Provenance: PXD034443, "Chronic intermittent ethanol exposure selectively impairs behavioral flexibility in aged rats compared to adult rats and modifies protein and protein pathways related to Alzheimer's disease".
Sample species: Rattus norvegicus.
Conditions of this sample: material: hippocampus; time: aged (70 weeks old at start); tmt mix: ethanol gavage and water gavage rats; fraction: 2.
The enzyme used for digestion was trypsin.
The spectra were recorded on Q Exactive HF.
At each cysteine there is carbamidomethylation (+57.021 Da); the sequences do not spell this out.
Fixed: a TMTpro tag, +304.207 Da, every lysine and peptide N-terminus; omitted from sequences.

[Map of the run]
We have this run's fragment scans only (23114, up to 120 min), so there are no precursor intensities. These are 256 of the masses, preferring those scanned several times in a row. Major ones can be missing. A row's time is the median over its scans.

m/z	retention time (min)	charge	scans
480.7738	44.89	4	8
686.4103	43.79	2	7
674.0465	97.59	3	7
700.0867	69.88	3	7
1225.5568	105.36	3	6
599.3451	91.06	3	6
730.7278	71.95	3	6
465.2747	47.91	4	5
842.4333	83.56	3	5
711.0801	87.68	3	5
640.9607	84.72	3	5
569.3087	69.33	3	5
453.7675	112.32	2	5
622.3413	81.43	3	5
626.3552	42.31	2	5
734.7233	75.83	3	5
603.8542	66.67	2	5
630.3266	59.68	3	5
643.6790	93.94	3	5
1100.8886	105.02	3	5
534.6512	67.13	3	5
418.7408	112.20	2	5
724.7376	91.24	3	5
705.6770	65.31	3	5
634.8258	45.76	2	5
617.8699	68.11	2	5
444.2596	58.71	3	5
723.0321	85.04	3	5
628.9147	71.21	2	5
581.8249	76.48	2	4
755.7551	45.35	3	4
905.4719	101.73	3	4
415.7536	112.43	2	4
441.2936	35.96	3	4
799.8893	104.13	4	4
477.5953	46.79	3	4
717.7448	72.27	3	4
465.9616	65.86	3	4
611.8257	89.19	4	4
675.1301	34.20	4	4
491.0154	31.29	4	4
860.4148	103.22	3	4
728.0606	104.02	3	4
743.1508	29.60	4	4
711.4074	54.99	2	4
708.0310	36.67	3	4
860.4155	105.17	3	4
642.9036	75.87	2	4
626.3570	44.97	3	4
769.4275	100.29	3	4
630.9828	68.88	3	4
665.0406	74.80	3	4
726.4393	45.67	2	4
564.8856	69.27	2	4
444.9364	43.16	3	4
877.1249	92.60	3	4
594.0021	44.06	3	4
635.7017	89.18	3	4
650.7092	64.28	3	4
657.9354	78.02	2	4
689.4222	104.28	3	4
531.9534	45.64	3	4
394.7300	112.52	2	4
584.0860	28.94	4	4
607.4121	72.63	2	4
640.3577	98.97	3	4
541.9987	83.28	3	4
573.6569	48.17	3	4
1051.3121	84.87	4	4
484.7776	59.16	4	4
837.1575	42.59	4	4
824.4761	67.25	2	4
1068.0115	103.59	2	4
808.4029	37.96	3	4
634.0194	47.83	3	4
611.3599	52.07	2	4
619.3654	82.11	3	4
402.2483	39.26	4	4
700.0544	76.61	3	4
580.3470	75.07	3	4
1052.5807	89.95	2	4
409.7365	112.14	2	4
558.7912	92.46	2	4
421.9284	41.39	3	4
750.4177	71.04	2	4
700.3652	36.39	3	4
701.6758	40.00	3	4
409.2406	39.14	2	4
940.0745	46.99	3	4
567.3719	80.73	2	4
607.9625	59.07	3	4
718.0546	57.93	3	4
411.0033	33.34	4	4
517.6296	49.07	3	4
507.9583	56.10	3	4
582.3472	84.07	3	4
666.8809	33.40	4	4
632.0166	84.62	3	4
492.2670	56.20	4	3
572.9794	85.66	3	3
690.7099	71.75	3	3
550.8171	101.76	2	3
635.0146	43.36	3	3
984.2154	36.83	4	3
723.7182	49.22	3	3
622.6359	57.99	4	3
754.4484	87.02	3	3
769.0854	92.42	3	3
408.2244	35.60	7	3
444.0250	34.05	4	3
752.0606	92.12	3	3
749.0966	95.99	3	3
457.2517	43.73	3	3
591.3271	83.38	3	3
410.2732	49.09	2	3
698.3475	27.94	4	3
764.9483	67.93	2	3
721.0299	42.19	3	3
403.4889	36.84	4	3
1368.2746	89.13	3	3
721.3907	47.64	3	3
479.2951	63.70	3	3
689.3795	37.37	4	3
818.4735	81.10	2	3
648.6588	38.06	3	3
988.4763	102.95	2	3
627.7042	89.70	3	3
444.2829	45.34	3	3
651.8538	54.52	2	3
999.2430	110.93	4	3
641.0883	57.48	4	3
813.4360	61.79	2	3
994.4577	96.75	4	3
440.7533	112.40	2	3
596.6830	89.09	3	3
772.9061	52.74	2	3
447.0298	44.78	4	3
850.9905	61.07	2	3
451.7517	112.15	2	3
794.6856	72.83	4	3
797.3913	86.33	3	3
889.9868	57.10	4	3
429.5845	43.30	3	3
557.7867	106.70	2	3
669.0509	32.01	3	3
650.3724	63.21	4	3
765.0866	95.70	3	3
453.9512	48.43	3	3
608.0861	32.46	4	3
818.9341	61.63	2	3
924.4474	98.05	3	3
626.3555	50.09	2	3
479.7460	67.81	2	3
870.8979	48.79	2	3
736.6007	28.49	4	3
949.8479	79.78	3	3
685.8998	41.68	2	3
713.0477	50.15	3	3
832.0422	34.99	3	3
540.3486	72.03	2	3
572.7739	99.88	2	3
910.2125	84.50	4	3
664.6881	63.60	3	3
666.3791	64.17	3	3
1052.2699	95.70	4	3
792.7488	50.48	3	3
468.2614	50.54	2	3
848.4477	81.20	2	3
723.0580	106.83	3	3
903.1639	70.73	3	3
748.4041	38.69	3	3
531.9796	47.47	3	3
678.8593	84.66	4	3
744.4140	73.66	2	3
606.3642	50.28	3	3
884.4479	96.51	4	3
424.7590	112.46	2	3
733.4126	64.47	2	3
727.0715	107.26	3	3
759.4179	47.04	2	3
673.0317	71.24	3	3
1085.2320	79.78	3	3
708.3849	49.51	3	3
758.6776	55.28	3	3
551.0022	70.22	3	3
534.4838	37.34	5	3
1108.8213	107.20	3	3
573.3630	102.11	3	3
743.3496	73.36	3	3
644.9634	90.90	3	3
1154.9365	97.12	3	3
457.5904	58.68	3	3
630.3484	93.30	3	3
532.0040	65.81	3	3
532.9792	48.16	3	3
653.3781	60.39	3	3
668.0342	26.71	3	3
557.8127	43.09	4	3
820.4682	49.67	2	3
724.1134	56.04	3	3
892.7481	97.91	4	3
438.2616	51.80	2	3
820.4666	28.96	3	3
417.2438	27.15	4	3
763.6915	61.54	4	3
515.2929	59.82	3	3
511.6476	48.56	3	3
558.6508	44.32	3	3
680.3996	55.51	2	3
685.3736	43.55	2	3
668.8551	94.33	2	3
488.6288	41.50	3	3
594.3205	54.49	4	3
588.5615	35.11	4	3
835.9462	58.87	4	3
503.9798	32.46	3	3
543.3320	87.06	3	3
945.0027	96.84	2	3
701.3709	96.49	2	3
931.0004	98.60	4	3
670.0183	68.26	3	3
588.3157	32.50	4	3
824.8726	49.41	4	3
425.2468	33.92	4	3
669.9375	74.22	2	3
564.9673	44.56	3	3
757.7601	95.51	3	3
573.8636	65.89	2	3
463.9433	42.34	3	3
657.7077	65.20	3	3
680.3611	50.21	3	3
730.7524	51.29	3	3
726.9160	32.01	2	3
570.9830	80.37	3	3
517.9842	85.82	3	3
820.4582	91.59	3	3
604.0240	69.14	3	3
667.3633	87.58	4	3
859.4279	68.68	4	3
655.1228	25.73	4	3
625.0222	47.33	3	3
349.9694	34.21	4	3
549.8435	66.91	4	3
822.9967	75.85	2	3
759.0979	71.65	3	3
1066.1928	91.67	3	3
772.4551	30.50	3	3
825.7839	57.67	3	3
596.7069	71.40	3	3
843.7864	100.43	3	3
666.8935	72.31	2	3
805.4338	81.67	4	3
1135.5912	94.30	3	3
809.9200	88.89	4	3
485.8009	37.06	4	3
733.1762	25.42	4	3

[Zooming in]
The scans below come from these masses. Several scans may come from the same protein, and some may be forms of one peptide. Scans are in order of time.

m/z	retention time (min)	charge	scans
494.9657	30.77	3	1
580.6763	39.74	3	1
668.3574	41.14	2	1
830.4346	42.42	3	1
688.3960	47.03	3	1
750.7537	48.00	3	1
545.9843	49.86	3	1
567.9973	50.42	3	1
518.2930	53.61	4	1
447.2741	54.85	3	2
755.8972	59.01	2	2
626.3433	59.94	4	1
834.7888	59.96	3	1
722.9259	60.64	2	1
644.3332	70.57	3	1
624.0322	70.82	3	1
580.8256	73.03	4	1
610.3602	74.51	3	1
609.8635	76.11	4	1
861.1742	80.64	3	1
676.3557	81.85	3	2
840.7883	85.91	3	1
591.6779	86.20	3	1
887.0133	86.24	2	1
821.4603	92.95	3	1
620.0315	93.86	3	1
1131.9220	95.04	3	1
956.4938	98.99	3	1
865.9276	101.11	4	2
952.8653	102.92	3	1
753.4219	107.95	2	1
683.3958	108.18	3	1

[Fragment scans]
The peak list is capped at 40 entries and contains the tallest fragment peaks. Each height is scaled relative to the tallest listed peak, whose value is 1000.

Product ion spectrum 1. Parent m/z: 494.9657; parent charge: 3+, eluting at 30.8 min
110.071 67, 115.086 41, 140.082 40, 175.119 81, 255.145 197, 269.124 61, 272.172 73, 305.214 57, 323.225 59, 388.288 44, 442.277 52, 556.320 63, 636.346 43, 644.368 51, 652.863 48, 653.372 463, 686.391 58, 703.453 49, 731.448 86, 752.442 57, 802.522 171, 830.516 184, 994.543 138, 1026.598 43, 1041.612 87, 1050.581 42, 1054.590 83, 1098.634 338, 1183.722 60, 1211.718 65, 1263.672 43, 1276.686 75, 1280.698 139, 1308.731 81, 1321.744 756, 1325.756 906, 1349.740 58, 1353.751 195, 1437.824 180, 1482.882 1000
Labelled peaks:
m/z 175.119: y(1) +R
m/z 272.172: y(2) +P
m/z 442.277: y(4) +GL
m/z 1041.612: b(7)
m/z 1098.634: b(8) +G
m/z 1211.718: b(9) +L
m/z 255.145: y(2)-NH3
m/z 1183.722: a(9)
m/z 1482.882: parent
m/z 110.071: H immonium
m/z 305.214: intact tag
Candidates:
  AATRHSLGLPR | moderate
Source protein: Death domain-associated protein 6 (Daxx, Q8VIB2), if the peptide is right

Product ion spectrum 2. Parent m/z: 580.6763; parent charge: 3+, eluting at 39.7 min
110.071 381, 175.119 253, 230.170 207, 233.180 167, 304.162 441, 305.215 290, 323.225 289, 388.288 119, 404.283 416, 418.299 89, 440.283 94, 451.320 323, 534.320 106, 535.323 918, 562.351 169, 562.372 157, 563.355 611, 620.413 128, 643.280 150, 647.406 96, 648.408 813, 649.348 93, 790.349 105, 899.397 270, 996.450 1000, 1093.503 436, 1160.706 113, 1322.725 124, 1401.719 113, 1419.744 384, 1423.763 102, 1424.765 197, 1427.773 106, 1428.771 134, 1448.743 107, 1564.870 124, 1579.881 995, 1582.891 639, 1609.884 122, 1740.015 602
Labelled peaks:
m/z 175.119: y(1) +R
m/z 1322.725: y(8)
m/z 418.299: b(1) +I
m/z 1740.015: parent
m/z 305.215: intact tag
Candidates:
  ILQESEEKR | high
Source protein: Protein PIGBOS1 (Pigbos1, C0HLN0)

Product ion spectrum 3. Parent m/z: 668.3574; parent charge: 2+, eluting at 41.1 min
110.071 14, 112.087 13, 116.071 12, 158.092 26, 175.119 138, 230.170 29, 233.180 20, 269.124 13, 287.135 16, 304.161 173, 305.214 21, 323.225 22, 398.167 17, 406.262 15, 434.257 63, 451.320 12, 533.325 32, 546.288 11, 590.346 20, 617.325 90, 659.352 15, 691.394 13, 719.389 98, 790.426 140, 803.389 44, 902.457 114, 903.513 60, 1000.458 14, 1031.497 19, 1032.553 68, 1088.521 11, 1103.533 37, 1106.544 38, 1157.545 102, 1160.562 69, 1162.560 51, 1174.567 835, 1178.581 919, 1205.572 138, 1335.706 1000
Labelled peaks:
m/z 175.119: y(1) +R
m/z 304.161: y(2) +E
m/z 546.288: y(4) +LE
m/z 617.325: y(5) +A
m/z 803.389: y(7) +GE
m/z 902.457: y(8) +V
m/z 434.257: b(1) +E
m/z 533.325: b(2) +V
m/z 590.346: b(3) +G
m/z 719.389: b(4) +E
m/z 790.426: b(5) +A
m/z 903.513: b(6) +L
m/z 1032.553: b(7) +E
m/z 158.092: y(1)-NH3
m/z 287.135: y(2)-NH3
m/z 406.262: a(1)
m/z 691.394: a(4)
m/z 659.352: parent-H2O(2+)
m/z 1335.706: parent
m/z 112.087: R-NH3 immonium
m/z 305.214: intact tag
Candidates:
  EVGEALEER | very high
Source protein: Coiled-coil domain-containing protein 127 (Ccdc127, Q6PEB9)

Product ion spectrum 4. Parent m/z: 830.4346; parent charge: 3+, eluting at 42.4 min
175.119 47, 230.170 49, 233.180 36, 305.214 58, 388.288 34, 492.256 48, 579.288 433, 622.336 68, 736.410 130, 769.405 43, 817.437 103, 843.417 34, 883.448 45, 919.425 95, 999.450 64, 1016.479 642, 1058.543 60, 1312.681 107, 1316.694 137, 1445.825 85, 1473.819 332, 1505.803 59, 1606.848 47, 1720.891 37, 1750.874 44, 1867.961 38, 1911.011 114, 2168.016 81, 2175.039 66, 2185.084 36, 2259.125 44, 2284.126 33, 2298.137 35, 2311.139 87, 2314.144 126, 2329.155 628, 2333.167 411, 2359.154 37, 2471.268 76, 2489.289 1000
Labelled peaks:
m/z 175.119: y(1) +R
m/z 492.256: y(4) +PYG
m/z 579.288: y(5) +S
m/z 919.425: y(8) +PQD
m/z 1016.479: y(9) +P
m/z 1505.803: y(11) +GK
m/z 1606.848: y(12) +T
m/z 1720.891: y(13) +N
m/z 1867.961: y(14) +F
m/z 622.336: b(3) +STE
m/z 769.405: b(4) +F
m/z 883.448: b(5) +N
m/z 1473.819: b(8) +TGK
m/z 1911.011: b(12)
m/z 999.450: y(9)-NH3
m/z 2298.137: b(16)-NH3
m/z 1445.825: a(8)
m/z 2489.289: parent
m/z 305.214: intact tag
Candidates:
  STEFNTGKPPQDSPYGR | very high
Source protein: Phytanoyl-CoA hydroxylase-interacting protein-like (Phyhipl, Q6AYN4)

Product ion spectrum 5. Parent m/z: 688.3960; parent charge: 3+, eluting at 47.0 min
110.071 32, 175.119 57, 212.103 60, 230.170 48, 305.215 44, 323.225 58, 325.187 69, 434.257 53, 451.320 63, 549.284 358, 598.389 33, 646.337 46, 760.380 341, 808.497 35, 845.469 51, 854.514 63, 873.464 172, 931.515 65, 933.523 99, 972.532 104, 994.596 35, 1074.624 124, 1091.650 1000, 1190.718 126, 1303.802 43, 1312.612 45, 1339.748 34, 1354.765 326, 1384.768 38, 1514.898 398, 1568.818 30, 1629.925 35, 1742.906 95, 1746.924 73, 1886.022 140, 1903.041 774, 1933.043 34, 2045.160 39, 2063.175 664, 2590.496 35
Labelled peaks:
m/z 175.119: y(1) +R
m/z 808.497: y(4) +SNK
m/z 994.596: y(6) +SV
m/z 1091.650: y(7) +P
m/z 1190.718: y(8) +V
m/z 1303.802: y(9) +L
m/z 1514.898: y(11) +PN
m/z 1629.925: y(12) +D
m/z 434.257: b(1) +E
m/z 549.284: b(2) +D
m/z 646.337: b(3) +P
m/z 760.380: b(4) +N
m/z 873.464: b(5) +L
m/z 972.532: b(6) +V
m/z 1074.624: y(7)-NH3
m/z 845.469: a(5)
m/z 2063.175: parent
m/z 212.103: internal-PN
m/z 325.187: internal-PNL
m/z 305.215: intact tag
Candidates:
  EDPNLVPSVSNKR | very high
Source protein: Cytochrome c oxidase subunit 5B, mitochondrial (Cox5b, P12075)

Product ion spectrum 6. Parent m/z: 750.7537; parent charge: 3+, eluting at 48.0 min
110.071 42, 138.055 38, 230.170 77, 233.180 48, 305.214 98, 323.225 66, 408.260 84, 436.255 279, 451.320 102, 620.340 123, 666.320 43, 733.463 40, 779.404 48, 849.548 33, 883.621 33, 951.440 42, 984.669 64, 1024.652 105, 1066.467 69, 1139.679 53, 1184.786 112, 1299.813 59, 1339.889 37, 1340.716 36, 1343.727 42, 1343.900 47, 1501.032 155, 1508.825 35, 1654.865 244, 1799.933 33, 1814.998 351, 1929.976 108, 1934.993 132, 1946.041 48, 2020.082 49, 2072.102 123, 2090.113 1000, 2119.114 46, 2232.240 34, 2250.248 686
Labelled peaks:
m/z 451.320: y(1) +K
m/z 883.621: y(2) +K
m/z 984.669: y(3) +T
m/z 1184.786: y(5) +SL
m/z 1299.813: y(6) +D
m/z 1814.998: y(11)
m/z 436.255: b(1) +M
m/z 620.340: b(3) +PS
m/z 951.440: b(6) +ESD
m/z 1066.467: b(7) +D
m/z 1799.933: b(11)
m/z 408.260: a(1)
m/z 2250.248: parent
m/z 305.214: intact tag
Candidates:
  MPSESDDSLTKK | very high
Source protein: Ral GTPase-activating protein subunit alpha-1 (Ralgapa1, O55007)

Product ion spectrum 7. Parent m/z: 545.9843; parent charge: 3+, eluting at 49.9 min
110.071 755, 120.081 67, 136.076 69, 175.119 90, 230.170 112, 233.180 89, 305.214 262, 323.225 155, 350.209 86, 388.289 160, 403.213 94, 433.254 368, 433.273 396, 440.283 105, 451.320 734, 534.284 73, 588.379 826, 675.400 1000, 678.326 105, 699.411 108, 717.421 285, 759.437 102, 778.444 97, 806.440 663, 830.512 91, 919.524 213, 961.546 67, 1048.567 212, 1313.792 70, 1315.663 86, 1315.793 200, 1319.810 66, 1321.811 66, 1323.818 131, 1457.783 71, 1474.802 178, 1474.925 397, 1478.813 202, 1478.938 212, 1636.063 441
Labelled peaks:
m/z 451.320: y(1) +K
m/z 588.379: y(2) +H
m/z 717.421: y(3) +E
m/z 830.512: y(4) +L
m/z 961.546: y(5) +M
m/z 433.273: b(1) +Q
m/z 675.400: b(3) +IE
m/z 806.440: b(4) +M
m/z 919.524: b(5) +L
m/z 1048.567: b(6) +E
m/z 699.411: y(3)-H2O
m/z 350.209: y(3)-H2O(2+)
m/z 778.444: a(4)
m/z 110.071: H immonium
m/z 305.214: intact tag
Candidates:
  QIEMLEHK | very high
Source protein: IQ motif and SEC7 domain-containing protein 3 (Iqsec3, Q76M68)

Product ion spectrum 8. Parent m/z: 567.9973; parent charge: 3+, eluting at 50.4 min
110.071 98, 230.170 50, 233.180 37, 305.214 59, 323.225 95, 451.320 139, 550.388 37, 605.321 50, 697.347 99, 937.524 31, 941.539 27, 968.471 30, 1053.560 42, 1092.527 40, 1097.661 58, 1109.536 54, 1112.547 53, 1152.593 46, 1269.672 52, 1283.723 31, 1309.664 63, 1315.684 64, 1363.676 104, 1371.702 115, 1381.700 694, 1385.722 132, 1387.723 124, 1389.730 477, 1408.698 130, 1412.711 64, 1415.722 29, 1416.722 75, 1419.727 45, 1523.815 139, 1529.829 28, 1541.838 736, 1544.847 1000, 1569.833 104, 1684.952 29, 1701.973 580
Labelled peaks: -
Candidates: no peptide assigned

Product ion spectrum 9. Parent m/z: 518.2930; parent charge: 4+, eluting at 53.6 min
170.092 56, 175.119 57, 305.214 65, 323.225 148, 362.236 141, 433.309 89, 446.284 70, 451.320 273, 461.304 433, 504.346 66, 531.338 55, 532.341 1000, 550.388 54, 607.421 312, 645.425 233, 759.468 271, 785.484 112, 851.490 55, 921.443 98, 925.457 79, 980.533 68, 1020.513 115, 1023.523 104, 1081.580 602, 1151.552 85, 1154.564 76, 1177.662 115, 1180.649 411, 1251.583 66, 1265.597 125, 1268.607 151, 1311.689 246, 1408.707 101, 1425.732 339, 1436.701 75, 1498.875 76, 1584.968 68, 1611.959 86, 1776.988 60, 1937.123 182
Labelled peaks:
m/z 175.119: y(1) +R
m/z 607.421: y(2) +K
m/z 851.490: y(4) +ED
m/z 980.533: y(5) +E
m/z 1081.580: y(6) +T
m/z 1180.649: y(7) +V
m/z 1311.689: y(8) +M
m/z 1425.732: y(9) +N
m/z 362.236: b(1) +G
m/z 461.304: b(2) +V
m/z 532.341: b(3) +A
m/z 645.425: b(4) +I
m/z 759.468: b(5) +N
m/z 1408.707: y(9)-NH3
m/z 433.309: a(2)
m/z 504.346: a(3)
m/z 305.214: intact tag
Candidates:
  GVAINMVTEEDKR | very high
Source protein: RNA helicase (Eif4a1, F7F7A6)

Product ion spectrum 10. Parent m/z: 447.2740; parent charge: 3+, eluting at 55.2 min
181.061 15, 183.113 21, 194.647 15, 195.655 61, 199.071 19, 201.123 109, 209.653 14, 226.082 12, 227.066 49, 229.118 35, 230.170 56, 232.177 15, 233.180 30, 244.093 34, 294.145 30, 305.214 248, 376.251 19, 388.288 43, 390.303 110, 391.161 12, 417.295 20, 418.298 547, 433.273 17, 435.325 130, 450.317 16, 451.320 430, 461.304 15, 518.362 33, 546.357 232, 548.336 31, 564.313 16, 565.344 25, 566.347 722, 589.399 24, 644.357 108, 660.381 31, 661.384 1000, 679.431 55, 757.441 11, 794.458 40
Labelled peaks:
m/z 451.320: y(1) +K
m/z 566.347: y(2) +D
m/z 679.431: y(3) +L
m/z 418.298: b(1) +L
m/z 661.384: b(4) +EGG
m/z 548.336: y(2)-H2O
m/z 390.303: a(1)
m/z 201.123: internal-LD-CO
m/z 226.082: internal-EGG-H2O
m/z 229.118: internal-LD
m/z 244.093: internal-EGG
m/z 305.214: intact tag
Candidates:
  LEGGLDK | moderate
Source protein: Dynein, axonemal, heavy chain 10 (Dnah10, A0A8I6A269), if the peptide is right

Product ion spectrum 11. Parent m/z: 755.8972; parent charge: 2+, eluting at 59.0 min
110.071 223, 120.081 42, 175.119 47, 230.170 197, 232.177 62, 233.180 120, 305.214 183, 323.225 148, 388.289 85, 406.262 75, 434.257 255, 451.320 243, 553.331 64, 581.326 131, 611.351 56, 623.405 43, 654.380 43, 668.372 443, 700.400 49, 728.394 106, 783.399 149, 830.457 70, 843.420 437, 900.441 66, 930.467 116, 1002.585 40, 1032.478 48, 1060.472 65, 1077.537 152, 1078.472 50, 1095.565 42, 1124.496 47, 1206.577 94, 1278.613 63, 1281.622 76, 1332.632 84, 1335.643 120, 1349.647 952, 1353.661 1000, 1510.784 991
Labelled peaks:
m/z 451.320: y(1) +K
m/z 611.351: y(2) +C
m/z 668.372: y(3) +G
m/z 783.399: y(4) +D
m/z 930.467: y(5) +F
m/z 1077.537: y(6) +F
m/z 434.257: b(1) +E
m/z 581.326: b(2) +F
m/z 728.394: b(3) +F
m/z 843.420: b(4) +D
m/z 900.441: b(5) +G
m/z 1060.472: b(6) +C
m/z 406.262: a(1)
m/z 553.331: a(2)
m/z 700.400: a(3)
m/z 1032.478: a(6)
m/z 1510.784: parent
m/z 120.081: F immonium
m/z 305.214: intact tag
Candidates:
  EFFDGCK | very high
Source protein: DCN1-like protein 3 (Dcun1d3, Q4V8B2)

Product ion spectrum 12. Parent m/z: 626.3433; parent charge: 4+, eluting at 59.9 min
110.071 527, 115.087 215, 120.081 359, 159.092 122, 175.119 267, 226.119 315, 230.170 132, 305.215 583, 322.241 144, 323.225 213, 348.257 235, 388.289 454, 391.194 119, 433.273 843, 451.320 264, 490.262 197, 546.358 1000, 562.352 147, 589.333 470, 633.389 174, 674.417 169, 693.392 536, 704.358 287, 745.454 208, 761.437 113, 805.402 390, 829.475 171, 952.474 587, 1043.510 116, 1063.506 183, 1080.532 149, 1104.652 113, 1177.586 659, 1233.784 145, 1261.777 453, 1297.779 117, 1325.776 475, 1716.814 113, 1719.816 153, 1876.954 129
Labelled peaks:
m/z 175.119: y(1) +R
m/z 391.194: y(3) +SE
m/z 490.262: y(4) +V
m/z 589.333: y(5) +V
m/z 704.358: y(6) +D
m/z 805.402: y(7) +T
m/z 952.474: y(8) +F
m/z 1080.532: y(9) +Q
m/z 1177.586: y(10) +P
m/z 433.273: b(1) +Q
m/z 546.358: b(2) +L
m/z 693.392: b(3) +M[Oxidation]
m/z 1325.776: b(6) +AEK
m/z 1063.506: y(9)-NH3
m/z 829.475: b(5)-CH4SO
m/z 1261.777: b(6)-CH4SO
m/z 1297.779: a(6)
m/z 226.119: internal-PQ
m/z 562.352: internal-EK
m/z 633.389: internal-AEK
m/z 120.081: F immonium
m/z 305.215: intact tag
Candidates:
  QLM[Oxidation]AEKPQFTDVVSER | very high
Source protein: Spectrin beta chain (Sptb, A0A8I6AWM3)

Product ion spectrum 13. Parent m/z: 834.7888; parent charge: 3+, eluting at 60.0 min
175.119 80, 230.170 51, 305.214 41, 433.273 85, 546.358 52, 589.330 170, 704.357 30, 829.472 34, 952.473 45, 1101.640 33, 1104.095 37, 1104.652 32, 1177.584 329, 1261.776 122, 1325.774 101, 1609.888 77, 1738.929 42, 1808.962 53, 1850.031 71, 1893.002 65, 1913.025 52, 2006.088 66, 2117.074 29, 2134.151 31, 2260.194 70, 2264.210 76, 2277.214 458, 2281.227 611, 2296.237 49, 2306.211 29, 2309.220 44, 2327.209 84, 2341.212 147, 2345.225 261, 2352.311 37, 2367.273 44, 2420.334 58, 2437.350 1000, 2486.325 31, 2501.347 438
The same neutral mass as scan 12, at another charge and at about the same time. Shared peaks include scan 12's b(1), b(2), b(6), y(1), y(5), y(6), y(8) and y(10).
Labelled peaks:
m/z 175.119: y(1) +R
m/z 589.330: y(5)
m/z 704.357: y(6) +D
m/z 952.473: y(8) +FT
m/z 1177.584: y(10) +PQ
m/z 1609.888: y(11) +K
m/z 1738.929: y(12) +E
m/z 433.273: b(1) +Q
m/z 546.358: b(2) +L
m/z 1325.774: b(6)
m/z 1893.002: y(14)-CH4SO
m/z 2006.088: y(15)-CH4SO
m/z 829.472: b(5)-CH4SO
m/z 1261.776: b(6)-CH4SO
m/z 1850.031: b(11)-CH4SO
m/z 305.214: intact tag
Candidates:
  QLM[Oxidation]AEKPQFTDVVSER | very high
Source protein: Spectrin beta chain (Sptb, A0A8I6AWM3)

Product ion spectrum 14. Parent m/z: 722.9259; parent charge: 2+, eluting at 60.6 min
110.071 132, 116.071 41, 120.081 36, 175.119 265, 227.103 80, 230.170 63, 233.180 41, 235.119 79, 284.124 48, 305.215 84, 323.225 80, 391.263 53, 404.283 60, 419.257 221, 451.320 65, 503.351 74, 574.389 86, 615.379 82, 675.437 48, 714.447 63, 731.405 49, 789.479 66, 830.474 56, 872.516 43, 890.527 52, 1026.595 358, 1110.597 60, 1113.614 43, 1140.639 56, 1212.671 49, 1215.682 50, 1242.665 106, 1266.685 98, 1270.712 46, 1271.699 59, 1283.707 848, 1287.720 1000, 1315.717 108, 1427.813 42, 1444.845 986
Labelled peaks:
m/z 175.119: y(1) +R
m/z 731.405: y(6)
m/z 830.474: y(7) +V
m/z 1026.595: y(9) +PV
m/z 419.257: b(1) +N
m/z 615.379: b(3) +PV
m/z 714.447: b(4) +V
m/z 391.263: a(1)
m/z 1444.845: parent
m/z 305.215: intact tag
Candidates:
  NPVVTQLVDR | high
Source protein: Carboxypeptidase D (Cpd, Q9JHW1)

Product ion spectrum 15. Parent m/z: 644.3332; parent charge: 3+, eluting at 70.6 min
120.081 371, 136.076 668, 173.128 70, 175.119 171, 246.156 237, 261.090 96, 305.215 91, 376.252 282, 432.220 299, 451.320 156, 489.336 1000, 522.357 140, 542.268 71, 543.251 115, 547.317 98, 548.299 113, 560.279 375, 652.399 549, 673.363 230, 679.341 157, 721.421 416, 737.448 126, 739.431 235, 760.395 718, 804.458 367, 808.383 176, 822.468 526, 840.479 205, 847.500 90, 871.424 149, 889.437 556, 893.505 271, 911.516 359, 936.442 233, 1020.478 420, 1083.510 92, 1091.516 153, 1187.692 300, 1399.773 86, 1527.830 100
Labelled peaks:
m/z 175.119: y(1) +R
m/z 246.156: y(2) +A
m/z 432.220: y(4) +GE
m/z 560.279: y(5) +Q
m/z 673.363: y(6) +I
m/z 760.395: y(7) +S
m/z 889.437: y(8) +E
m/z 1020.478: y(9) +M
m/z 1091.516: y(10) +A
m/z 376.252: b(1) +A
m/z 489.336: b(2) +L
m/z 652.399: b(3) +Y
m/z 739.431: b(4) +S
m/z 840.479: b(5) +T
m/z 911.516: b(6) +A
m/z 542.268: y(5)-H2O
m/z 543.251: y(5)-NH3
m/z 871.424: y(8)-H2O
m/z 721.421: b(4)-H2O
m/z 822.468: b(5)-H2O
m/z 893.505: b(6)-H2O
m/z 261.090: internal-ME
m/z 136.076: Y immonium
m/z 305.215: intact tag
Candidates:
  ALYSTAMESIQGEAR | very high
Source protein: Phosphatidylinositol 4-phosphate 5-kinase type-1 alpha (Pip5k1a, D3ZSI8)

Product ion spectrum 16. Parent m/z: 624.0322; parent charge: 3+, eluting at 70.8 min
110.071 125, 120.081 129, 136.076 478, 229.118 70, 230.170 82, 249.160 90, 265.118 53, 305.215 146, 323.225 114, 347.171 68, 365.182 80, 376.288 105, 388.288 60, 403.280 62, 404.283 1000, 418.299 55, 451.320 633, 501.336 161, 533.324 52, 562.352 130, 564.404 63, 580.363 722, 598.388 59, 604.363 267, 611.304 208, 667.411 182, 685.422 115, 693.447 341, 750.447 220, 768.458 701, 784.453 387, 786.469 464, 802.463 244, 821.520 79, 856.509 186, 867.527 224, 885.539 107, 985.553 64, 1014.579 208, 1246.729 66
Labelled peaks:
m/z 451.320: y(1) +K
m/z 580.363: y(2) +E
m/z 693.447: y(3) +L
m/z 856.509: y(4) +Y
m/z 985.553: y(5) +E
m/z 404.283: b(1) +V
m/z 501.336: b(2) +P
m/z 598.388: b(3) +P
m/z 685.422: b(4) +S
m/z 786.469: b(5) +T
m/z 885.539: b(6) +V
m/z 1014.579: b(7) +E
m/z 562.352: y(2)-H2O
m/z 667.411: b(4)-H2O
m/z 768.458: b(5)-H2O
m/z 867.527: b(6)-H2O
m/z 376.288: a(1)
m/z 229.118: internal-VE
m/z 611.304: internal-PPSTVE
m/z 136.076: Y immonium
m/z 305.215: intact tag
Candidates:
  VPPSTVEYLEK | very high
Source protein: Mth938 domain-containing protein (Aamdc, A0A8I6GHU8)

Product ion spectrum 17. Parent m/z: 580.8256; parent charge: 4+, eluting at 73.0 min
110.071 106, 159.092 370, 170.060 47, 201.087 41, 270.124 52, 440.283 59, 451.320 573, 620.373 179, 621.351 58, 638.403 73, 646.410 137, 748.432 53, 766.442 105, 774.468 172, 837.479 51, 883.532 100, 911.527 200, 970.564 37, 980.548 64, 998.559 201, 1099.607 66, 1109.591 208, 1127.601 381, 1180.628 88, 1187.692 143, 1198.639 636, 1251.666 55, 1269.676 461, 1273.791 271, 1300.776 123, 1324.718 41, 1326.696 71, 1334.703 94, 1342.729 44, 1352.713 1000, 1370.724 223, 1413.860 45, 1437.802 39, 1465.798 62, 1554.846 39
Labelled peaks:
m/z 451.320: y(1) +K
m/z 766.442: y(3) +EW
m/z 837.479: y(4) +A
m/z 646.410: b(3) +LID
m/z 774.468: b(5) +AG
m/z 911.527: b(6) +H
m/z 998.559: b(7) +S
m/z 1127.601: b(8) +E
m/z 1198.639: b(9) +A
m/z 1269.676: b(10) +A
m/z 1370.724: b(11) +T
m/z 1554.846: b(13) +IA
m/z 620.373: y(2)-NH3
m/z 748.432: y(3)-H2O
m/z 980.548: b(7)-H2O
m/z 1109.591: b(8)-H2O
m/z 1180.628: b(9)-H2O
m/z 1251.666: b(10)-H2O
m/z 1352.713: b(11)-H2O
m/z 1465.798: b(12)-H2O
m/z 883.532: a(6)
m/z 970.564: a(7)
m/z 1099.607: a(8)
m/z 1342.729: a(11)
m/z 201.087: internal-EA
m/z 110.071: H immonium
m/z 159.092: W immonium
Candidates:
  LIDAGHSEAATIAEWK | very high
Source protein: Spectrin beta chain (Sptb, A0A8I6AWM3)

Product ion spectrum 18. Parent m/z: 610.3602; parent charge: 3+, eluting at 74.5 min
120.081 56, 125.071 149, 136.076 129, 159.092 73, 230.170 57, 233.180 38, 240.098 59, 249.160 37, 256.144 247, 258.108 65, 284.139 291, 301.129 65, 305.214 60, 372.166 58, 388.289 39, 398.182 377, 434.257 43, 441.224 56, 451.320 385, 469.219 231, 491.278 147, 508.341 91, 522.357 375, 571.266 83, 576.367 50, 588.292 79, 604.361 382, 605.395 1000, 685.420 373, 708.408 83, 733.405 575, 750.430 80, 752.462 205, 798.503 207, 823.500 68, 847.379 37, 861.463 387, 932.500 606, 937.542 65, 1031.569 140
Labelled peaks:
m/z 451.320: y(1) +K
m/z 522.357: y(2) +A
m/z 685.420: y(3) +Y
m/z 798.503: y(4) +L
m/z 434.257: b(1) +E
m/z 491.278: b(2) +G
m/z 604.361: b(3) +L
m/z 733.405: b(4) +E
m/z 861.463: b(5) +Q
m/z 932.500: b(6) +A
m/z 1031.569: b(7) +V
m/z 576.367: a(3)
m/z 240.098: internal-EQ-H2O
m/z 258.108: internal-EQ
m/z 136.076: Y immonium
m/z 305.214: intact tag
Candidates:
  EGLEQAVLYAK | very high
Source protein: Putative hydroxypyruvate isomerase (Hyi, F1LZJ4)

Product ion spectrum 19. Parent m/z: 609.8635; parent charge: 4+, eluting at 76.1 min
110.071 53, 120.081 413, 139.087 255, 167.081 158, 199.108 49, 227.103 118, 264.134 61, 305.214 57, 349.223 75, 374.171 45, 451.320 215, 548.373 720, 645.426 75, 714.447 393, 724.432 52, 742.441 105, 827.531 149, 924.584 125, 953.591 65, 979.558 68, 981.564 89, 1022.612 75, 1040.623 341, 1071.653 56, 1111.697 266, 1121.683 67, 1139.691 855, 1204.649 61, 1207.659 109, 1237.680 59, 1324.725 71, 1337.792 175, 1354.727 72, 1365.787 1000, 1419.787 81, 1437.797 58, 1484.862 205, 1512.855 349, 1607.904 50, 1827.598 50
Labelled peaks:
m/z 451.320: y(1) +K
m/z 548.373: y(2) +P
m/z 645.426: y(3) +P
m/z 714.447: y(4) +S[Dehydrated]
m/z 827.531: y(5) +L
m/z 924.584: y(6) +P
m/z 1071.653: y(7) +F
m/z 953.591: b(3) +SKE
m/z 1040.623: b(4) +S
m/z 1139.691: b(5) +V
m/z 1365.787: b(7) +PE
m/z 1512.855: b(8) +F
m/z 1022.612: b(4)-H2O
m/z 1121.683: b(5)-H2O
m/z 1111.697: a(5)
m/z 1337.792: a(7)
m/z 1484.862: a(8)
m/z 139.087: internal-S[Dehydrated]P-CO
m/z 167.081: internal-S[Dehydrated]P
m/z 199.108: internal-PE-CO
m/z 227.103: internal-PE
m/z 264.134: internal-S[Dehydrated]PP
m/z 374.171: internal-PEF
m/z 120.081: F immonium
m/z 305.214: intact tag
Candidates:
  SKESVPEFPLS[Dehydrated]PPK | high
Source protein: Stathmin (Stmn1, P13668)

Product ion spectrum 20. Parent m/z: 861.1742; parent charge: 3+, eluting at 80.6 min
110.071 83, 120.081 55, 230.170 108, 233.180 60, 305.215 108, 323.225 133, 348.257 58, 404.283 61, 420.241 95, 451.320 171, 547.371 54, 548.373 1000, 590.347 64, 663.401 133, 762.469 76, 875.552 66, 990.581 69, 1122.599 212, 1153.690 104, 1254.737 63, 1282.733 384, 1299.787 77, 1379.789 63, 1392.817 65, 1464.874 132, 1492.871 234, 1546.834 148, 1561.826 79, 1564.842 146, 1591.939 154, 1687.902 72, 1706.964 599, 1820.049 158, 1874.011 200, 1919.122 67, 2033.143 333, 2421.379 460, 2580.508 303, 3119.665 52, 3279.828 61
Labelled peaks:
m/z 451.320: y(1) +K
m/z 548.373: y(2) +P
m/z 663.401: y(3) +D
m/z 762.469: y(4) +V
m/z 875.552: y(5) +I
m/z 990.581: y(6) +D
m/z 1299.787: y(9) +PLV
m/z 420.241: b(1) +D
m/z 590.347: b(3) +VA
m/z 1153.690: b(5) +MK
m/z 1282.733: b(6) +E
m/z 1379.789: b(7) +P
m/z 1492.871: b(8) +L
m/z 1591.939: b(9) +V
m/z 1706.964: b(10) +D
m/z 1820.049: b(11) +I
m/z 1919.122: b(12) +V
m/z 1254.737: a(6)
m/z 1464.874: a(8)
m/z 305.215: intact tag
Candidates:
  DVAMKEPLVDIVDPK | very high
Source protein: Protein arginine methyltransferase 8 (Prmt8, A0ABK0M8P3)

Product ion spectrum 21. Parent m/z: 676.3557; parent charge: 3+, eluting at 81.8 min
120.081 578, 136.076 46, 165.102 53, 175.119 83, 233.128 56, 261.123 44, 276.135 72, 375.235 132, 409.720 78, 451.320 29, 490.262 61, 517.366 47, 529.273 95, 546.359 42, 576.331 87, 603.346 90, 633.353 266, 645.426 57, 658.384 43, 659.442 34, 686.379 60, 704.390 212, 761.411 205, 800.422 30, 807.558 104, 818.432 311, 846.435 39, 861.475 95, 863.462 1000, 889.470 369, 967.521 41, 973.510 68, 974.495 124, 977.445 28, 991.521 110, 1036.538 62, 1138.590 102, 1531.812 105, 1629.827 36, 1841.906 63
Labelled peaks:
m/z 175.119: y(1) +R
m/z 375.235: y(3) +SL
m/z 490.262: y(4) +D
m/z 603.346: y(5) +L
m/z 863.462: y(7) +PY
m/z 991.521: y(8) +Q
m/z 1138.590: y(9) +F
m/z 576.331: b(3) +VGD
m/z 633.353: b(4) +G
m/z 704.390: b(5) +A
m/z 761.411: b(6) +G
m/z 818.432: b(7) +G
m/z 889.470: b(8) +A
m/z 1036.538: b(9) +F
m/z 846.435: y(7)-NH3
m/z 973.510: y(8)-H2O
m/z 974.495: y(8)-NH3
m/z 686.379: b(5)-H2O
m/z 800.422: b(7)-H2O
m/z 861.475: a(8)
m/z 233.128: internal-PY-CO
m/z 261.123: internal-PY
m/z 276.135: internal-FQ
m/z 120.081: F immonium
m/z 136.076: Y immonium
Candidates:
  VGDGAGGAFQPYLDSLR | very high
Source protein: Signal recognition particle receptor subunit beta (Q7TP24)

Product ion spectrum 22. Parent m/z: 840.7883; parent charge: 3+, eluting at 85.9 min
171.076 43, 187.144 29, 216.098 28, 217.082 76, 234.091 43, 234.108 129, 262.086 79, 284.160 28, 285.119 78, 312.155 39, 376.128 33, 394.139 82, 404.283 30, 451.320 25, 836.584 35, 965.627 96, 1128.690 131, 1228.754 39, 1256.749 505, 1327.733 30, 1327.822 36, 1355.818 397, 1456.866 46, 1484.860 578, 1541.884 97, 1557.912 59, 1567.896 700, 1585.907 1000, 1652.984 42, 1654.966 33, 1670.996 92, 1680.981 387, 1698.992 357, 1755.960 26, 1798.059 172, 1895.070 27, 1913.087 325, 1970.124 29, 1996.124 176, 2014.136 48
Labelled peaks:
m/z 234.108: y(2) +TN
m/z 394.139: y(3) +C
m/z 404.283: b(1) +V
m/z 836.584: b(2) +K
m/z 965.627: b(3) +E
m/z 1128.690: b(4) +Y
m/z 1256.749: b(5) +Q
m/z 1355.818: b(6) +V
m/z 1484.860: b(7) +E
m/z 1585.907: b(8) +T
m/z 1698.992: b(9) +I
m/z 1798.059: b(10) +V
m/z 1913.087: b(11) +D
m/z 2014.136: b(12) +T
m/z 216.098: y(2)-H2O
m/z 217.082: y(2)-NH3
m/z 376.128: y(3)-H2O
m/z 1567.896: b(8)-H2O
m/z 1680.981: b(9)-H2O
m/z 1895.070: b(11)-H2O
m/z 1996.124: b(12)-H2O
m/z 1228.754: a(5)
m/z 1327.822: a(6)
m/z 1456.866: a(7)
m/z 1557.912: a(8)
m/z 1670.996: a(9)
m/z 234.091: internal-CT-CO
m/z 262.086: internal-CT
Candidates:
  VKEYQVETIVDTLCTN | very high
Source protein: Cullin-associated NEDD8-dissociated protein 1 (Cand1, P97536)

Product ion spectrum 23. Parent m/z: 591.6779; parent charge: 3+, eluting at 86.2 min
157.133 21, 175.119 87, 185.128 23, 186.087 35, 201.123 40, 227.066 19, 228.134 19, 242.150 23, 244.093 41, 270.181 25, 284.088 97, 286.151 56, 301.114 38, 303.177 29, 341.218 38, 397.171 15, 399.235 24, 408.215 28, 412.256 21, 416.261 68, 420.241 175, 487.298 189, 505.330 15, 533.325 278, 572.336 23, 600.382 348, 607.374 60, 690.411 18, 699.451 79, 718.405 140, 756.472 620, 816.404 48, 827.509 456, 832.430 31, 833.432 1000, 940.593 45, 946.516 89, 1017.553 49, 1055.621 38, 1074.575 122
Labelled peaks:
m/z 175.119: y(1) +R
m/z 303.177: y(2) +Q
m/z 416.261: y(3) +I
m/z 487.298: y(4) +A
m/z 600.382: y(5) +I
m/z 699.451: y(6) +V
m/z 756.472: y(7) +G
m/z 827.509: y(8) +A
m/z 940.593: y(9) +L
m/z 1055.621: y(10) +D
m/z 420.241: b(1) +D
m/z 533.325: b(2) +L
m/z 718.405: b(4) +GQ
m/z 833.432: b(5) +D
m/z 946.516: b(6) +L
m/z 1017.553: b(7) +A
m/z 1074.575: b(8) +G
m/z 286.151: y(2)-NH3
m/z 399.235: y(3)-NH3
m/z 572.336: b(3)-H2O
m/z 816.404: b(5)-NH3
m/z 505.330: a(2)
m/z 690.411: a(4)
m/z 157.133: internal-LA-CO
m/z 185.128: internal-LA
m/z 186.087: internal-GQ
m/z 228.134: internal-AGV
m/z 242.150: internal-IQ
m/z 244.093: internal-QD
m/z 270.181: internal-GVI
m/z 301.114: internal-GQD
m/z 341.218: internal-LAGV
Candidates:
  DLGQDLAGVIAIQR | very high
Source protein: Spectrin beta chain (Sptb, A0A8I6AWM3)

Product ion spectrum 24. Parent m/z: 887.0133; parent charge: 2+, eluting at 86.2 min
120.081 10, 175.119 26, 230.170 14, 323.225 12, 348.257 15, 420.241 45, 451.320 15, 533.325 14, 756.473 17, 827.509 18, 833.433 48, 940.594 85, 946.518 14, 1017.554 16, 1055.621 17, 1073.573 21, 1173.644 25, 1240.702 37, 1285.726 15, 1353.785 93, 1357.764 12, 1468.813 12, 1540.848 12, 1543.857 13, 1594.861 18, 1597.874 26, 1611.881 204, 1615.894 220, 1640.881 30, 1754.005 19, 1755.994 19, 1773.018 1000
Same neutral mass as scan 23, at another charge and at about the same time. Shared peaks include that scan's b(5), b(6), b(7), y(1), y(7), y(8), y(9) and y(10).
Labelled peaks:
m/z 175.119: y(1) +R
m/z 756.473: y(7)
m/z 827.509: y(8) +A
m/z 940.594: y(9) +L
m/z 1055.621: y(10) +D
m/z 1240.702: y(12) +GQ
m/z 1353.785: y(13) +L
m/z 420.241: b(1) +D
m/z 533.325: b(2) +L
m/z 833.433: b(5) +GQD
m/z 946.518: b(6) +L
m/z 1017.554: b(7) +A
m/z 1173.644: b(9) +GV
m/z 1357.764: b(11) +IA
m/z 1773.018: parent
Candidates:
  DLGQDLAGVIAIQR | very high
Source protein: Spectrin beta chain (Sptb, A0A8I6AWM3)

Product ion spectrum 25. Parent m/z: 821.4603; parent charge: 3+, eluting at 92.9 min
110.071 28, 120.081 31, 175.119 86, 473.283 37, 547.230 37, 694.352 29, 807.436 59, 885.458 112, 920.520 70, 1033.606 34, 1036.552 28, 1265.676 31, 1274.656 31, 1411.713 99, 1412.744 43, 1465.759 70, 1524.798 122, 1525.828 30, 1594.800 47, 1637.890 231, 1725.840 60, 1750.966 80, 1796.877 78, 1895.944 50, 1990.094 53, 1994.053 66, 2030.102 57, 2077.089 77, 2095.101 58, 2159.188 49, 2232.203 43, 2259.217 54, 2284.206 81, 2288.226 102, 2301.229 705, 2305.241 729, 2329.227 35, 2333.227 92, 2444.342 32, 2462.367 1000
Labelled peaks:
m/z 175.119: y(1) +R
m/z 473.283: y(4) +VAQ
m/z 885.458: y(7) +PWE
m/z 2030.102: y(16)
m/z 694.352: b(3) +QCT
m/z 807.436: b(4) +L
m/z 920.520: b(5) +L
m/z 1033.606: b(6) +L
m/z 1990.094: b(13)
m/z 1265.676: y(10)-NH3
m/z 1412.744: y(11)-NH3
m/z 1525.828: y(12)-NH3
m/z 2462.367: parent
m/z 120.081: F immonium
Candidates:
  QCTLLLFLQRPWEVAQR | very high
Source protein: Trafficking protein particle complex subunit 10 (Trappc10, F1MAQ4)

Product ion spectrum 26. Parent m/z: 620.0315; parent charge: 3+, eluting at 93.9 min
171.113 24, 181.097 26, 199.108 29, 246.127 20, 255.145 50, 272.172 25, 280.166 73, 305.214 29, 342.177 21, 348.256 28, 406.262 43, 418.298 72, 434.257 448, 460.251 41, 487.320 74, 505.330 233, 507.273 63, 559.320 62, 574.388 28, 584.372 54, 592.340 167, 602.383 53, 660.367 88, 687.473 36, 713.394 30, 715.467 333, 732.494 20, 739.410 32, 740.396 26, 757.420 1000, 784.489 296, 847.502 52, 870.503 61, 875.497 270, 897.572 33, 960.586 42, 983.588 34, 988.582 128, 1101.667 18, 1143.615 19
Labelled peaks:
m/z 272.172: y(2) +PR
m/z 460.251: y(4) +TS
m/z 559.320: y(5) +V
m/z 280.166: y(5)(2+)
m/z 660.367: y(6) +T
m/z 757.420: y(7) +P
m/z 870.503: y(8) +I
m/z 983.588: y(9) +L
m/z 1143.615: y(10) +C
m/z 418.298: b(1) +L
m/z 505.330: b(2) +S
m/z 602.383: b(3) +P
m/z 715.467: b(4) +L
m/z 875.497: b(5) +C
m/z 988.582: b(6) +L
m/z 1101.667: b(7) +I
m/z 255.145: y(2)-NH3
m/z 342.177: y(3)-NH3
m/z 739.410: y(7)-H2O
m/z 740.396: y(7)-NH3
m/z 487.320: b(2)-H2O
m/z 584.372: b(3)-H2O
m/z 574.388: a(3)
m/z 687.473: a(4)
m/z 847.502: a(5)
m/z 960.586: a(6)
m/z 171.113: internal-PT-CO
m/z 181.097: internal-PT-H2O
m/z 199.108: internal-PT
m/z 305.214: intact tag
Candidates:
  LSPLCLIPTVTSPR | very high
Source protein: PDIP1 (Kctd13, A6I9J0)

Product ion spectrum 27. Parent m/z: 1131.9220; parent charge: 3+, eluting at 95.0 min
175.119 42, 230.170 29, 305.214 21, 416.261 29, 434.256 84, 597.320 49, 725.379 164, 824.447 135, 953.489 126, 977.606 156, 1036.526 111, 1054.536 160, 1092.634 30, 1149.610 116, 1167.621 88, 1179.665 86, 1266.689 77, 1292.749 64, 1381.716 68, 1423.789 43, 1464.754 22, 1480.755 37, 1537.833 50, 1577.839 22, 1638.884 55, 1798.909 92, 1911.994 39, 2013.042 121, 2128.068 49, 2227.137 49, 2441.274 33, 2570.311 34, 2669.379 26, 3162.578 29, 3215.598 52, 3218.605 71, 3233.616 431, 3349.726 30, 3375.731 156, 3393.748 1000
Labelled peaks:
m/z 175.119: y(1) +R
m/z 416.261: y(3) +QL
m/z 977.606: y(5) +KE
m/z 1092.634: y(6) +D
m/z 1179.665: y(7) +S
m/z 1292.749: y(8) +L
m/z 1423.789: y(9) +M
m/z 1537.833: y(10) +N
m/z 1638.884: y(11) +T
m/z 1798.909: y(12) +C
m/z 1911.994: y(13) +L
m/z 2013.042: y(14) +T
m/z 2128.068: y(15) +D
m/z 2227.137: y(16) +V
m/z 2441.274: y(18) +TI
m/z 2570.311: y(19) +E
m/z 2669.379: y(20) +V
m/z 1480.755: y(22)(2+) +YQ
m/z 434.256: b(1) +E
m/z 597.320: b(2) +Y
m/z 725.379: b(3) +Q
m/z 824.447: b(4) +V
m/z 953.489: b(5) +E
m/z 1054.536: b(6) +T
m/z 1167.621: b(7) +I
m/z 1266.689: b(8) +V
m/z 1381.716: b(9) +D
m/z 1036.526: b(6)-H2O
m/z 1149.610: b(7)-H2O
m/z 1464.754: b(10)-H2O
m/z 1577.839: b(11)-H2O
m/z 3393.748: parent
m/z 305.214: intact tag
Candidates:
  EYQVETIVDTLCTNMLSDKEQLR | very high
Source protein: Cullin-associated NEDD8-dissociated protein 1 (Cand1, P97536)

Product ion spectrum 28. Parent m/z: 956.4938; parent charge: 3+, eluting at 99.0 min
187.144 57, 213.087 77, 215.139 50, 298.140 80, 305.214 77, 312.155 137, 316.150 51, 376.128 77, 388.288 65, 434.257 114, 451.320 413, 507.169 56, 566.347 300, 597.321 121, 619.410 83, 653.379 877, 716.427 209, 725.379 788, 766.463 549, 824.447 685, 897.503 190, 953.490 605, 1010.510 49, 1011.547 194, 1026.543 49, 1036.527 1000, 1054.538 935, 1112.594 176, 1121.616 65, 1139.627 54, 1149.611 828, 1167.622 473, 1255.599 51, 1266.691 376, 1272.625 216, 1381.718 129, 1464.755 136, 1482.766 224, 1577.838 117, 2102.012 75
Compared with scan 27, this peptide measures about 526.28 Da lighter. Shared peaks include scan 27's b(2), b(3), b(4), b(5), b(6), b(7), b(8) and b(9). Shifted by that mass: scan 27's y(5) to 451.320 (y(1) here), y(6) to 566.347 (y(2) here), y(7) to 653.379 (y(3) here), y(8) to 766.463 (y(4) here), y(9) to 897.503 (y(5) here).
Labelled peaks:
m/z 451.320: y(1) +K
m/z 566.347: y(2) +D
m/z 653.379: y(3) +S
m/z 766.463: y(4) +L
m/z 897.503: y(5) +M
m/z 1011.547: y(6) +N
m/z 1112.594: y(7) +T
m/z 1272.625: y(8) +C
m/z 434.257: b(1) +E
m/z 597.321: b(2) +Y
m/z 725.379: b(3) +Q
m/z 824.447: b(4) +V
m/z 953.490: b(5) +E
m/z 1054.538: b(6) +T
m/z 1167.622: b(7) +I
m/z 1266.691: b(8) +V
m/z 1381.718: b(9) +D
m/z 1482.766: b(10) +T
m/z 2102.012: b(15)
m/z 1255.599: y(8)-NH3
m/z 1036.527: b(6)-H2O
m/z 1149.611: b(7)-H2O
m/z 1464.755: b(10)-H2O
m/z 1577.838: b(11)-H2O
m/z 1026.543: a(6)
m/z 1139.627: a(7)
m/z 187.144: internal-TI-CO
m/z 215.139: internal-TI
m/z 298.140: internal-VDT-H2O
m/z 316.150: internal-VDT
m/z 376.128: internal-CTN
m/z 507.169: internal-CTNM
m/z 305.214: intact tag
Candidates:
  EYQVETIVDTLCTNMLSDK | very high
Source protein: Cullin-associated NEDD8-dissociated protein 1 (Cand1, P97536)

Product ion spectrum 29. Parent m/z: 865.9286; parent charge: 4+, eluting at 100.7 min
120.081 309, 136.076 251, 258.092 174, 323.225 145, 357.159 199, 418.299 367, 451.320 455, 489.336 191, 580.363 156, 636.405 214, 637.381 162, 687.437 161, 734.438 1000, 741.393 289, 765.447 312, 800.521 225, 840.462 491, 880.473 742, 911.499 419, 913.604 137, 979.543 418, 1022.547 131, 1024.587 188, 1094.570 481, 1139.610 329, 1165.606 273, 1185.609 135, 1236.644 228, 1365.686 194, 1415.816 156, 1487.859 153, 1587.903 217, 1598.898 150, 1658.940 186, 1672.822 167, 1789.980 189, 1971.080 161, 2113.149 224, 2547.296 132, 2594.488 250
Labelled peaks:
m/z 451.320: y(1) +K
m/z 580.363: y(2) +E
m/z 637.381: y(3) +G
m/z 734.438: y(4) +P
m/z 1022.547: y(7) +SSN
m/z 1185.609: y(8) +Y
m/z 418.299: b(1) +L
m/z 489.336: b(2) +A
m/z 636.405: b(3) +F
m/z 765.447: b(4) +E
m/z 880.473: b(5) +D
m/z 979.543: b(6) +V
m/z 1094.570: b(7) +D
m/z 1165.606: b(8) +A
m/z 1236.644: b(9) +A
m/z 1365.686: b(10) +E
m/z 258.092: internal-PC
m/z 357.159: internal-PCV
m/z 120.081: F immonium
m/z 136.076: Y immonium
Candidates:
  LAFEDVDAAELYPCVMFYSSNPGEK | very high
Source protein: HECT and RLD domain containing E3 ubiquitin protein ligase family member 1 (Herc1, A0A0G2JTT6)

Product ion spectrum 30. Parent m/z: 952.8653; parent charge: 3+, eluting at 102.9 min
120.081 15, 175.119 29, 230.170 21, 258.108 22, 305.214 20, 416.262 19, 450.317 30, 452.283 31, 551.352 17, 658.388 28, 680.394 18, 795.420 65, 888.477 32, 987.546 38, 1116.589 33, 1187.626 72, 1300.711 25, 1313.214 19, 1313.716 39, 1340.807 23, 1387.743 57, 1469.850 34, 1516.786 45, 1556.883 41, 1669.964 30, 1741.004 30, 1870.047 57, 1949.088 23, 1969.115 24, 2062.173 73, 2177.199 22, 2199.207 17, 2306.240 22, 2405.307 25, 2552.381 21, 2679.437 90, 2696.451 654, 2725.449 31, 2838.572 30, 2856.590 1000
Labelled peaks:
m/z 175.119: y(1) +R
m/z 416.262: y(3) +QI
m/z 658.388: y(5) +LE
m/z 888.477: y(7) +TE
m/z 987.546: y(8) +V
m/z 1116.589: y(9) +E
m/z 1187.626: y(10) +A
m/z 1300.711: y(11) +I
m/z 1387.743: y(12) +S
m/z 1516.786: y(13) +E
m/z 1949.088: y(14) +K
m/z 2062.173: y(15) +L
m/z 2177.199: y(16) +D
m/z 2306.240: y(17) +E
m/z 2405.307: y(18) +V
m/z 452.283: b(1) +F
m/z 551.352: b(2) +V
m/z 680.394: b(3) +E
m/z 795.420: b(4) +D
m/z 1340.807: b(6) +LK
m/z 1469.850: b(7) +E
m/z 1556.883: b(8) +S
m/z 1669.964: b(9) +I
m/z 1741.004: b(10) +A
m/z 1870.047: b(11) +E
m/z 1969.115: b(12) +V
m/z 2199.207: b(14) +TE
m/z 2552.381: b(17)-NH3
m/z 2856.590: parent
m/z 120.081: F immonium
m/z 305.214: intact tag
Candidates:
  FVEDLKESIAEVTELEQIR | very high
Source protein: IQ motif and SEC7 domain-containing protein 3 (Iqsec3, Q76M68)

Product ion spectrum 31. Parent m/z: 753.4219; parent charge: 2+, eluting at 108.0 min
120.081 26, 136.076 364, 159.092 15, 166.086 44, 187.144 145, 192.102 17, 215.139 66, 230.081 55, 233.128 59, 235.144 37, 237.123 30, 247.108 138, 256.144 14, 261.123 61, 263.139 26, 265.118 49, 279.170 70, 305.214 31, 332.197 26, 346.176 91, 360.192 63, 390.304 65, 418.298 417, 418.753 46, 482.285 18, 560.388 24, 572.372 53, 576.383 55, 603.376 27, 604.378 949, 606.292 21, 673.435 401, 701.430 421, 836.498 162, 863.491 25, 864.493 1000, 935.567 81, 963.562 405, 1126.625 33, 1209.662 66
Labelled peaks:
m/z 166.086: y(1) +F
m/z 279.170: y(2) +L
m/z 418.298: b(1) +I
m/z 604.378: b(2) +W
m/z 701.430: b(3) +P
m/z 864.493: b(4) +Y
m/z 963.562: b(5) +V
m/z 1126.625: b(6) +Y
m/z 1209.662: b(7)-H2O
m/z 390.304: a(1)
m/z 576.383: a(2)
m/z 673.435: a(3)
m/z 836.498: a(4)
m/z 935.567: a(5)
m/z 187.144: internal-TL-CO
m/z 215.139: internal-TL
m/z 233.128: internal-PY-CO
m/z 235.144: internal-YV-CO
m/z 237.123: internal-YT-CO
m/z 247.108: internal-YT-H2O
m/z 261.123: internal-PY
m/z 263.139: internal-YV
m/z 265.118: internal-YT
m/z 360.192: internal-PYV
m/z 120.081: F immonium
m/z 136.076: Y immonium
m/z 159.092: W immonium
m/z 305.214: intact tag
Candidates:
  IWPYVYTLF | very high
Source protein: Adenylate kinase 4, mitochondrial (Ak4, Q9WUS0)

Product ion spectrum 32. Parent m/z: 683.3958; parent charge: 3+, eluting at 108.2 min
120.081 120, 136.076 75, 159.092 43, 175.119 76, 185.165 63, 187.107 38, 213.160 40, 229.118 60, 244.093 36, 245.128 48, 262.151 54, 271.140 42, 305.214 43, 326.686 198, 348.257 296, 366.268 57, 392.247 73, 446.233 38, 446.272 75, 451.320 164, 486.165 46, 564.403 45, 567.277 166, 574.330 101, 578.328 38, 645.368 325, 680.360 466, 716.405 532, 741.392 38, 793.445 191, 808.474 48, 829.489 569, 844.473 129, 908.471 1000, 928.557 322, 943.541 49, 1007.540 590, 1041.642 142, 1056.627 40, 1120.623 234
Labelled peaks:
m/z 175.119: y(1) +R
m/z 262.151: y(2) +S
m/z 446.272: y(4) +AL
m/z 574.330: y(5) +Q
m/z 645.368: y(6) +A
m/z 716.405: y(7) +A
m/z 829.489: y(8) +L
m/z 928.557: y(9) +V
m/z 1041.642: y(10) +L
m/z 567.277: b(2) +M[Oxidation]D
m/z 680.360: b(3) +I
m/z 793.445: b(4) +L
m/z 908.471: b(5) +D
m/z 1007.540: b(6) +V
m/z 1120.623: b(7) +L
m/z 844.473: b(5)-CH4SO
m/z 943.541: b(6)-CH4SO
m/z 1056.627: b(7)-CH4SO
m/z 185.165: internal-VL-CO
m/z 213.160: internal-VL
m/z 229.118: internal-DI
m/z 271.140: internal-AAQ
m/z 305.214: intact tag
Candidates:
  M[Oxidation]DILDVLVLAAQALSR | very high
Source protein: Telomere length regulation protein TEL2 homolog (Telo2, D3ZQ30)

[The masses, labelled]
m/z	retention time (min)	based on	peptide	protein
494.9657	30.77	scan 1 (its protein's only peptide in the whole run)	AATRHSLGLPR (uncertain)	Daxx, if the peptide is right (rests on one peptide)
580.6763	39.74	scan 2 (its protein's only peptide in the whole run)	ILQESEEKR	Pigbos1 (rests on one peptide)
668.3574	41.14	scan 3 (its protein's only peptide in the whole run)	EVGEALEER	Ccdc127 (rests on one peptide)
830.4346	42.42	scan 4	STEFNTGKPPQDSPYGR	Phyhipl
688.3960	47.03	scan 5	EDPNLVPSVSNKR	Cox5b
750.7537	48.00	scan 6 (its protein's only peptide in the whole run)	MPSESDDSLTKK	Ralgapa1 (rests on one peptide)
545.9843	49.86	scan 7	QIEMLEHK	Iqsec3
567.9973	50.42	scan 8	unlabelled	-
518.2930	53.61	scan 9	GVAINMVTEEDKR	Eif4a1
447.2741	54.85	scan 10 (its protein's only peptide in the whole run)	LEGGLDK (uncertain)	Dnah10, if the peptide is right (rests on one peptide)
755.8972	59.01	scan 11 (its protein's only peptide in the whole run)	EFFDGCK	Dcun1d3 (rests on one peptide)
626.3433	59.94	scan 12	QLM[Oxidation]AEKPQFTDVVSER	Sptb
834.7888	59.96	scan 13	QLM[Oxidation]AEKPQFTDVVSER	Sptb
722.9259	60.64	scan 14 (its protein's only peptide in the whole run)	NPVVTQLVDR	Cpd (rests on one peptide)
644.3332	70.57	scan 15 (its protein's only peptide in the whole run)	ALYSTAMESIQGEAR	Pip5k1a (rests on one peptide)
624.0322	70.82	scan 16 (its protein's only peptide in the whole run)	VPPSTVEYLEK	Aamdc (rests on one peptide)
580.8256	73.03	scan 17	LIDAGHSEAATIAEWK	Sptb
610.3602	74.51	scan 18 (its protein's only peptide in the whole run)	EGLEQAVLYAK	Hyi (rests on one peptide)
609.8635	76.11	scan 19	SKESVPEFPLS[Dehydrated]PPK	Stmn1
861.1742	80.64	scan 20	DVAMKEPLVDIVDPK	Prmt8
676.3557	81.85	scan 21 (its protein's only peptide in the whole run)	VGDGAGGAFQPYLDSLR	Signal recognition particle receptor subunit beta (Q7TP24) (rests on one peptide)
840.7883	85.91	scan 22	VKEYQVETIVDTLCTN	Cand1
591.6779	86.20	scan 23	DLGQDLAGVIAIQR	Sptb
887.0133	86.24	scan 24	DLGQDLAGVIAIQR	Sptb
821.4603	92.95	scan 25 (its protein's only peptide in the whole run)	QCTLLLFLQRPWEVAQR	Trappc10 (rests on one peptide)
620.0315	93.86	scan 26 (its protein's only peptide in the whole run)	LSPLCLIPTVTSPR	Kctd13 (rests on one peptide)
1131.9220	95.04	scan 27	EYQVETIVDTLCTNMLSDKEQLR	Cand1
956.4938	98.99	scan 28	EYQVETIVDTLCTNMLSDK	Cand1
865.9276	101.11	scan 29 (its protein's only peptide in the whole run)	LAFEDVDAAELYPCVMFYSSNPGEK	Herc1 (rests on one peptide)
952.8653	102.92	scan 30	FVEDLKESIAEVTELEQIR	Iqsec3
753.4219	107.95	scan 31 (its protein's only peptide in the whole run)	IWPYVYTLF	Ak4 (rests on one peptide)
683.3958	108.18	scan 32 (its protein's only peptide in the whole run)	M[Oxidation]DILDVLVLAAQALSR	Telo2 (rests on one peptide)

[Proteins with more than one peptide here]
- Scans 7 and 30: 2 peptides of IQ motif and SEC7 domain-containing protein 3 (Iqsec3, Q76M68). These scans cover residues 297-304 and 972-990 of its 1194 residues.
- Scans 12, 13, 17, 23 and 24: 3 peptides of Spectrin beta chain (Sptb, A0A8I6AWM3). These scans cover residues 982-995, 1338-1353 and 1757-1772 of its 2329 residues.
- Scans 22, 27 and 28: 3 peptides of Cullin-associated NEDD8-dissociated protein 1 (Cand1, P97536). These scans cover residues 79-103 of its 1230 residues.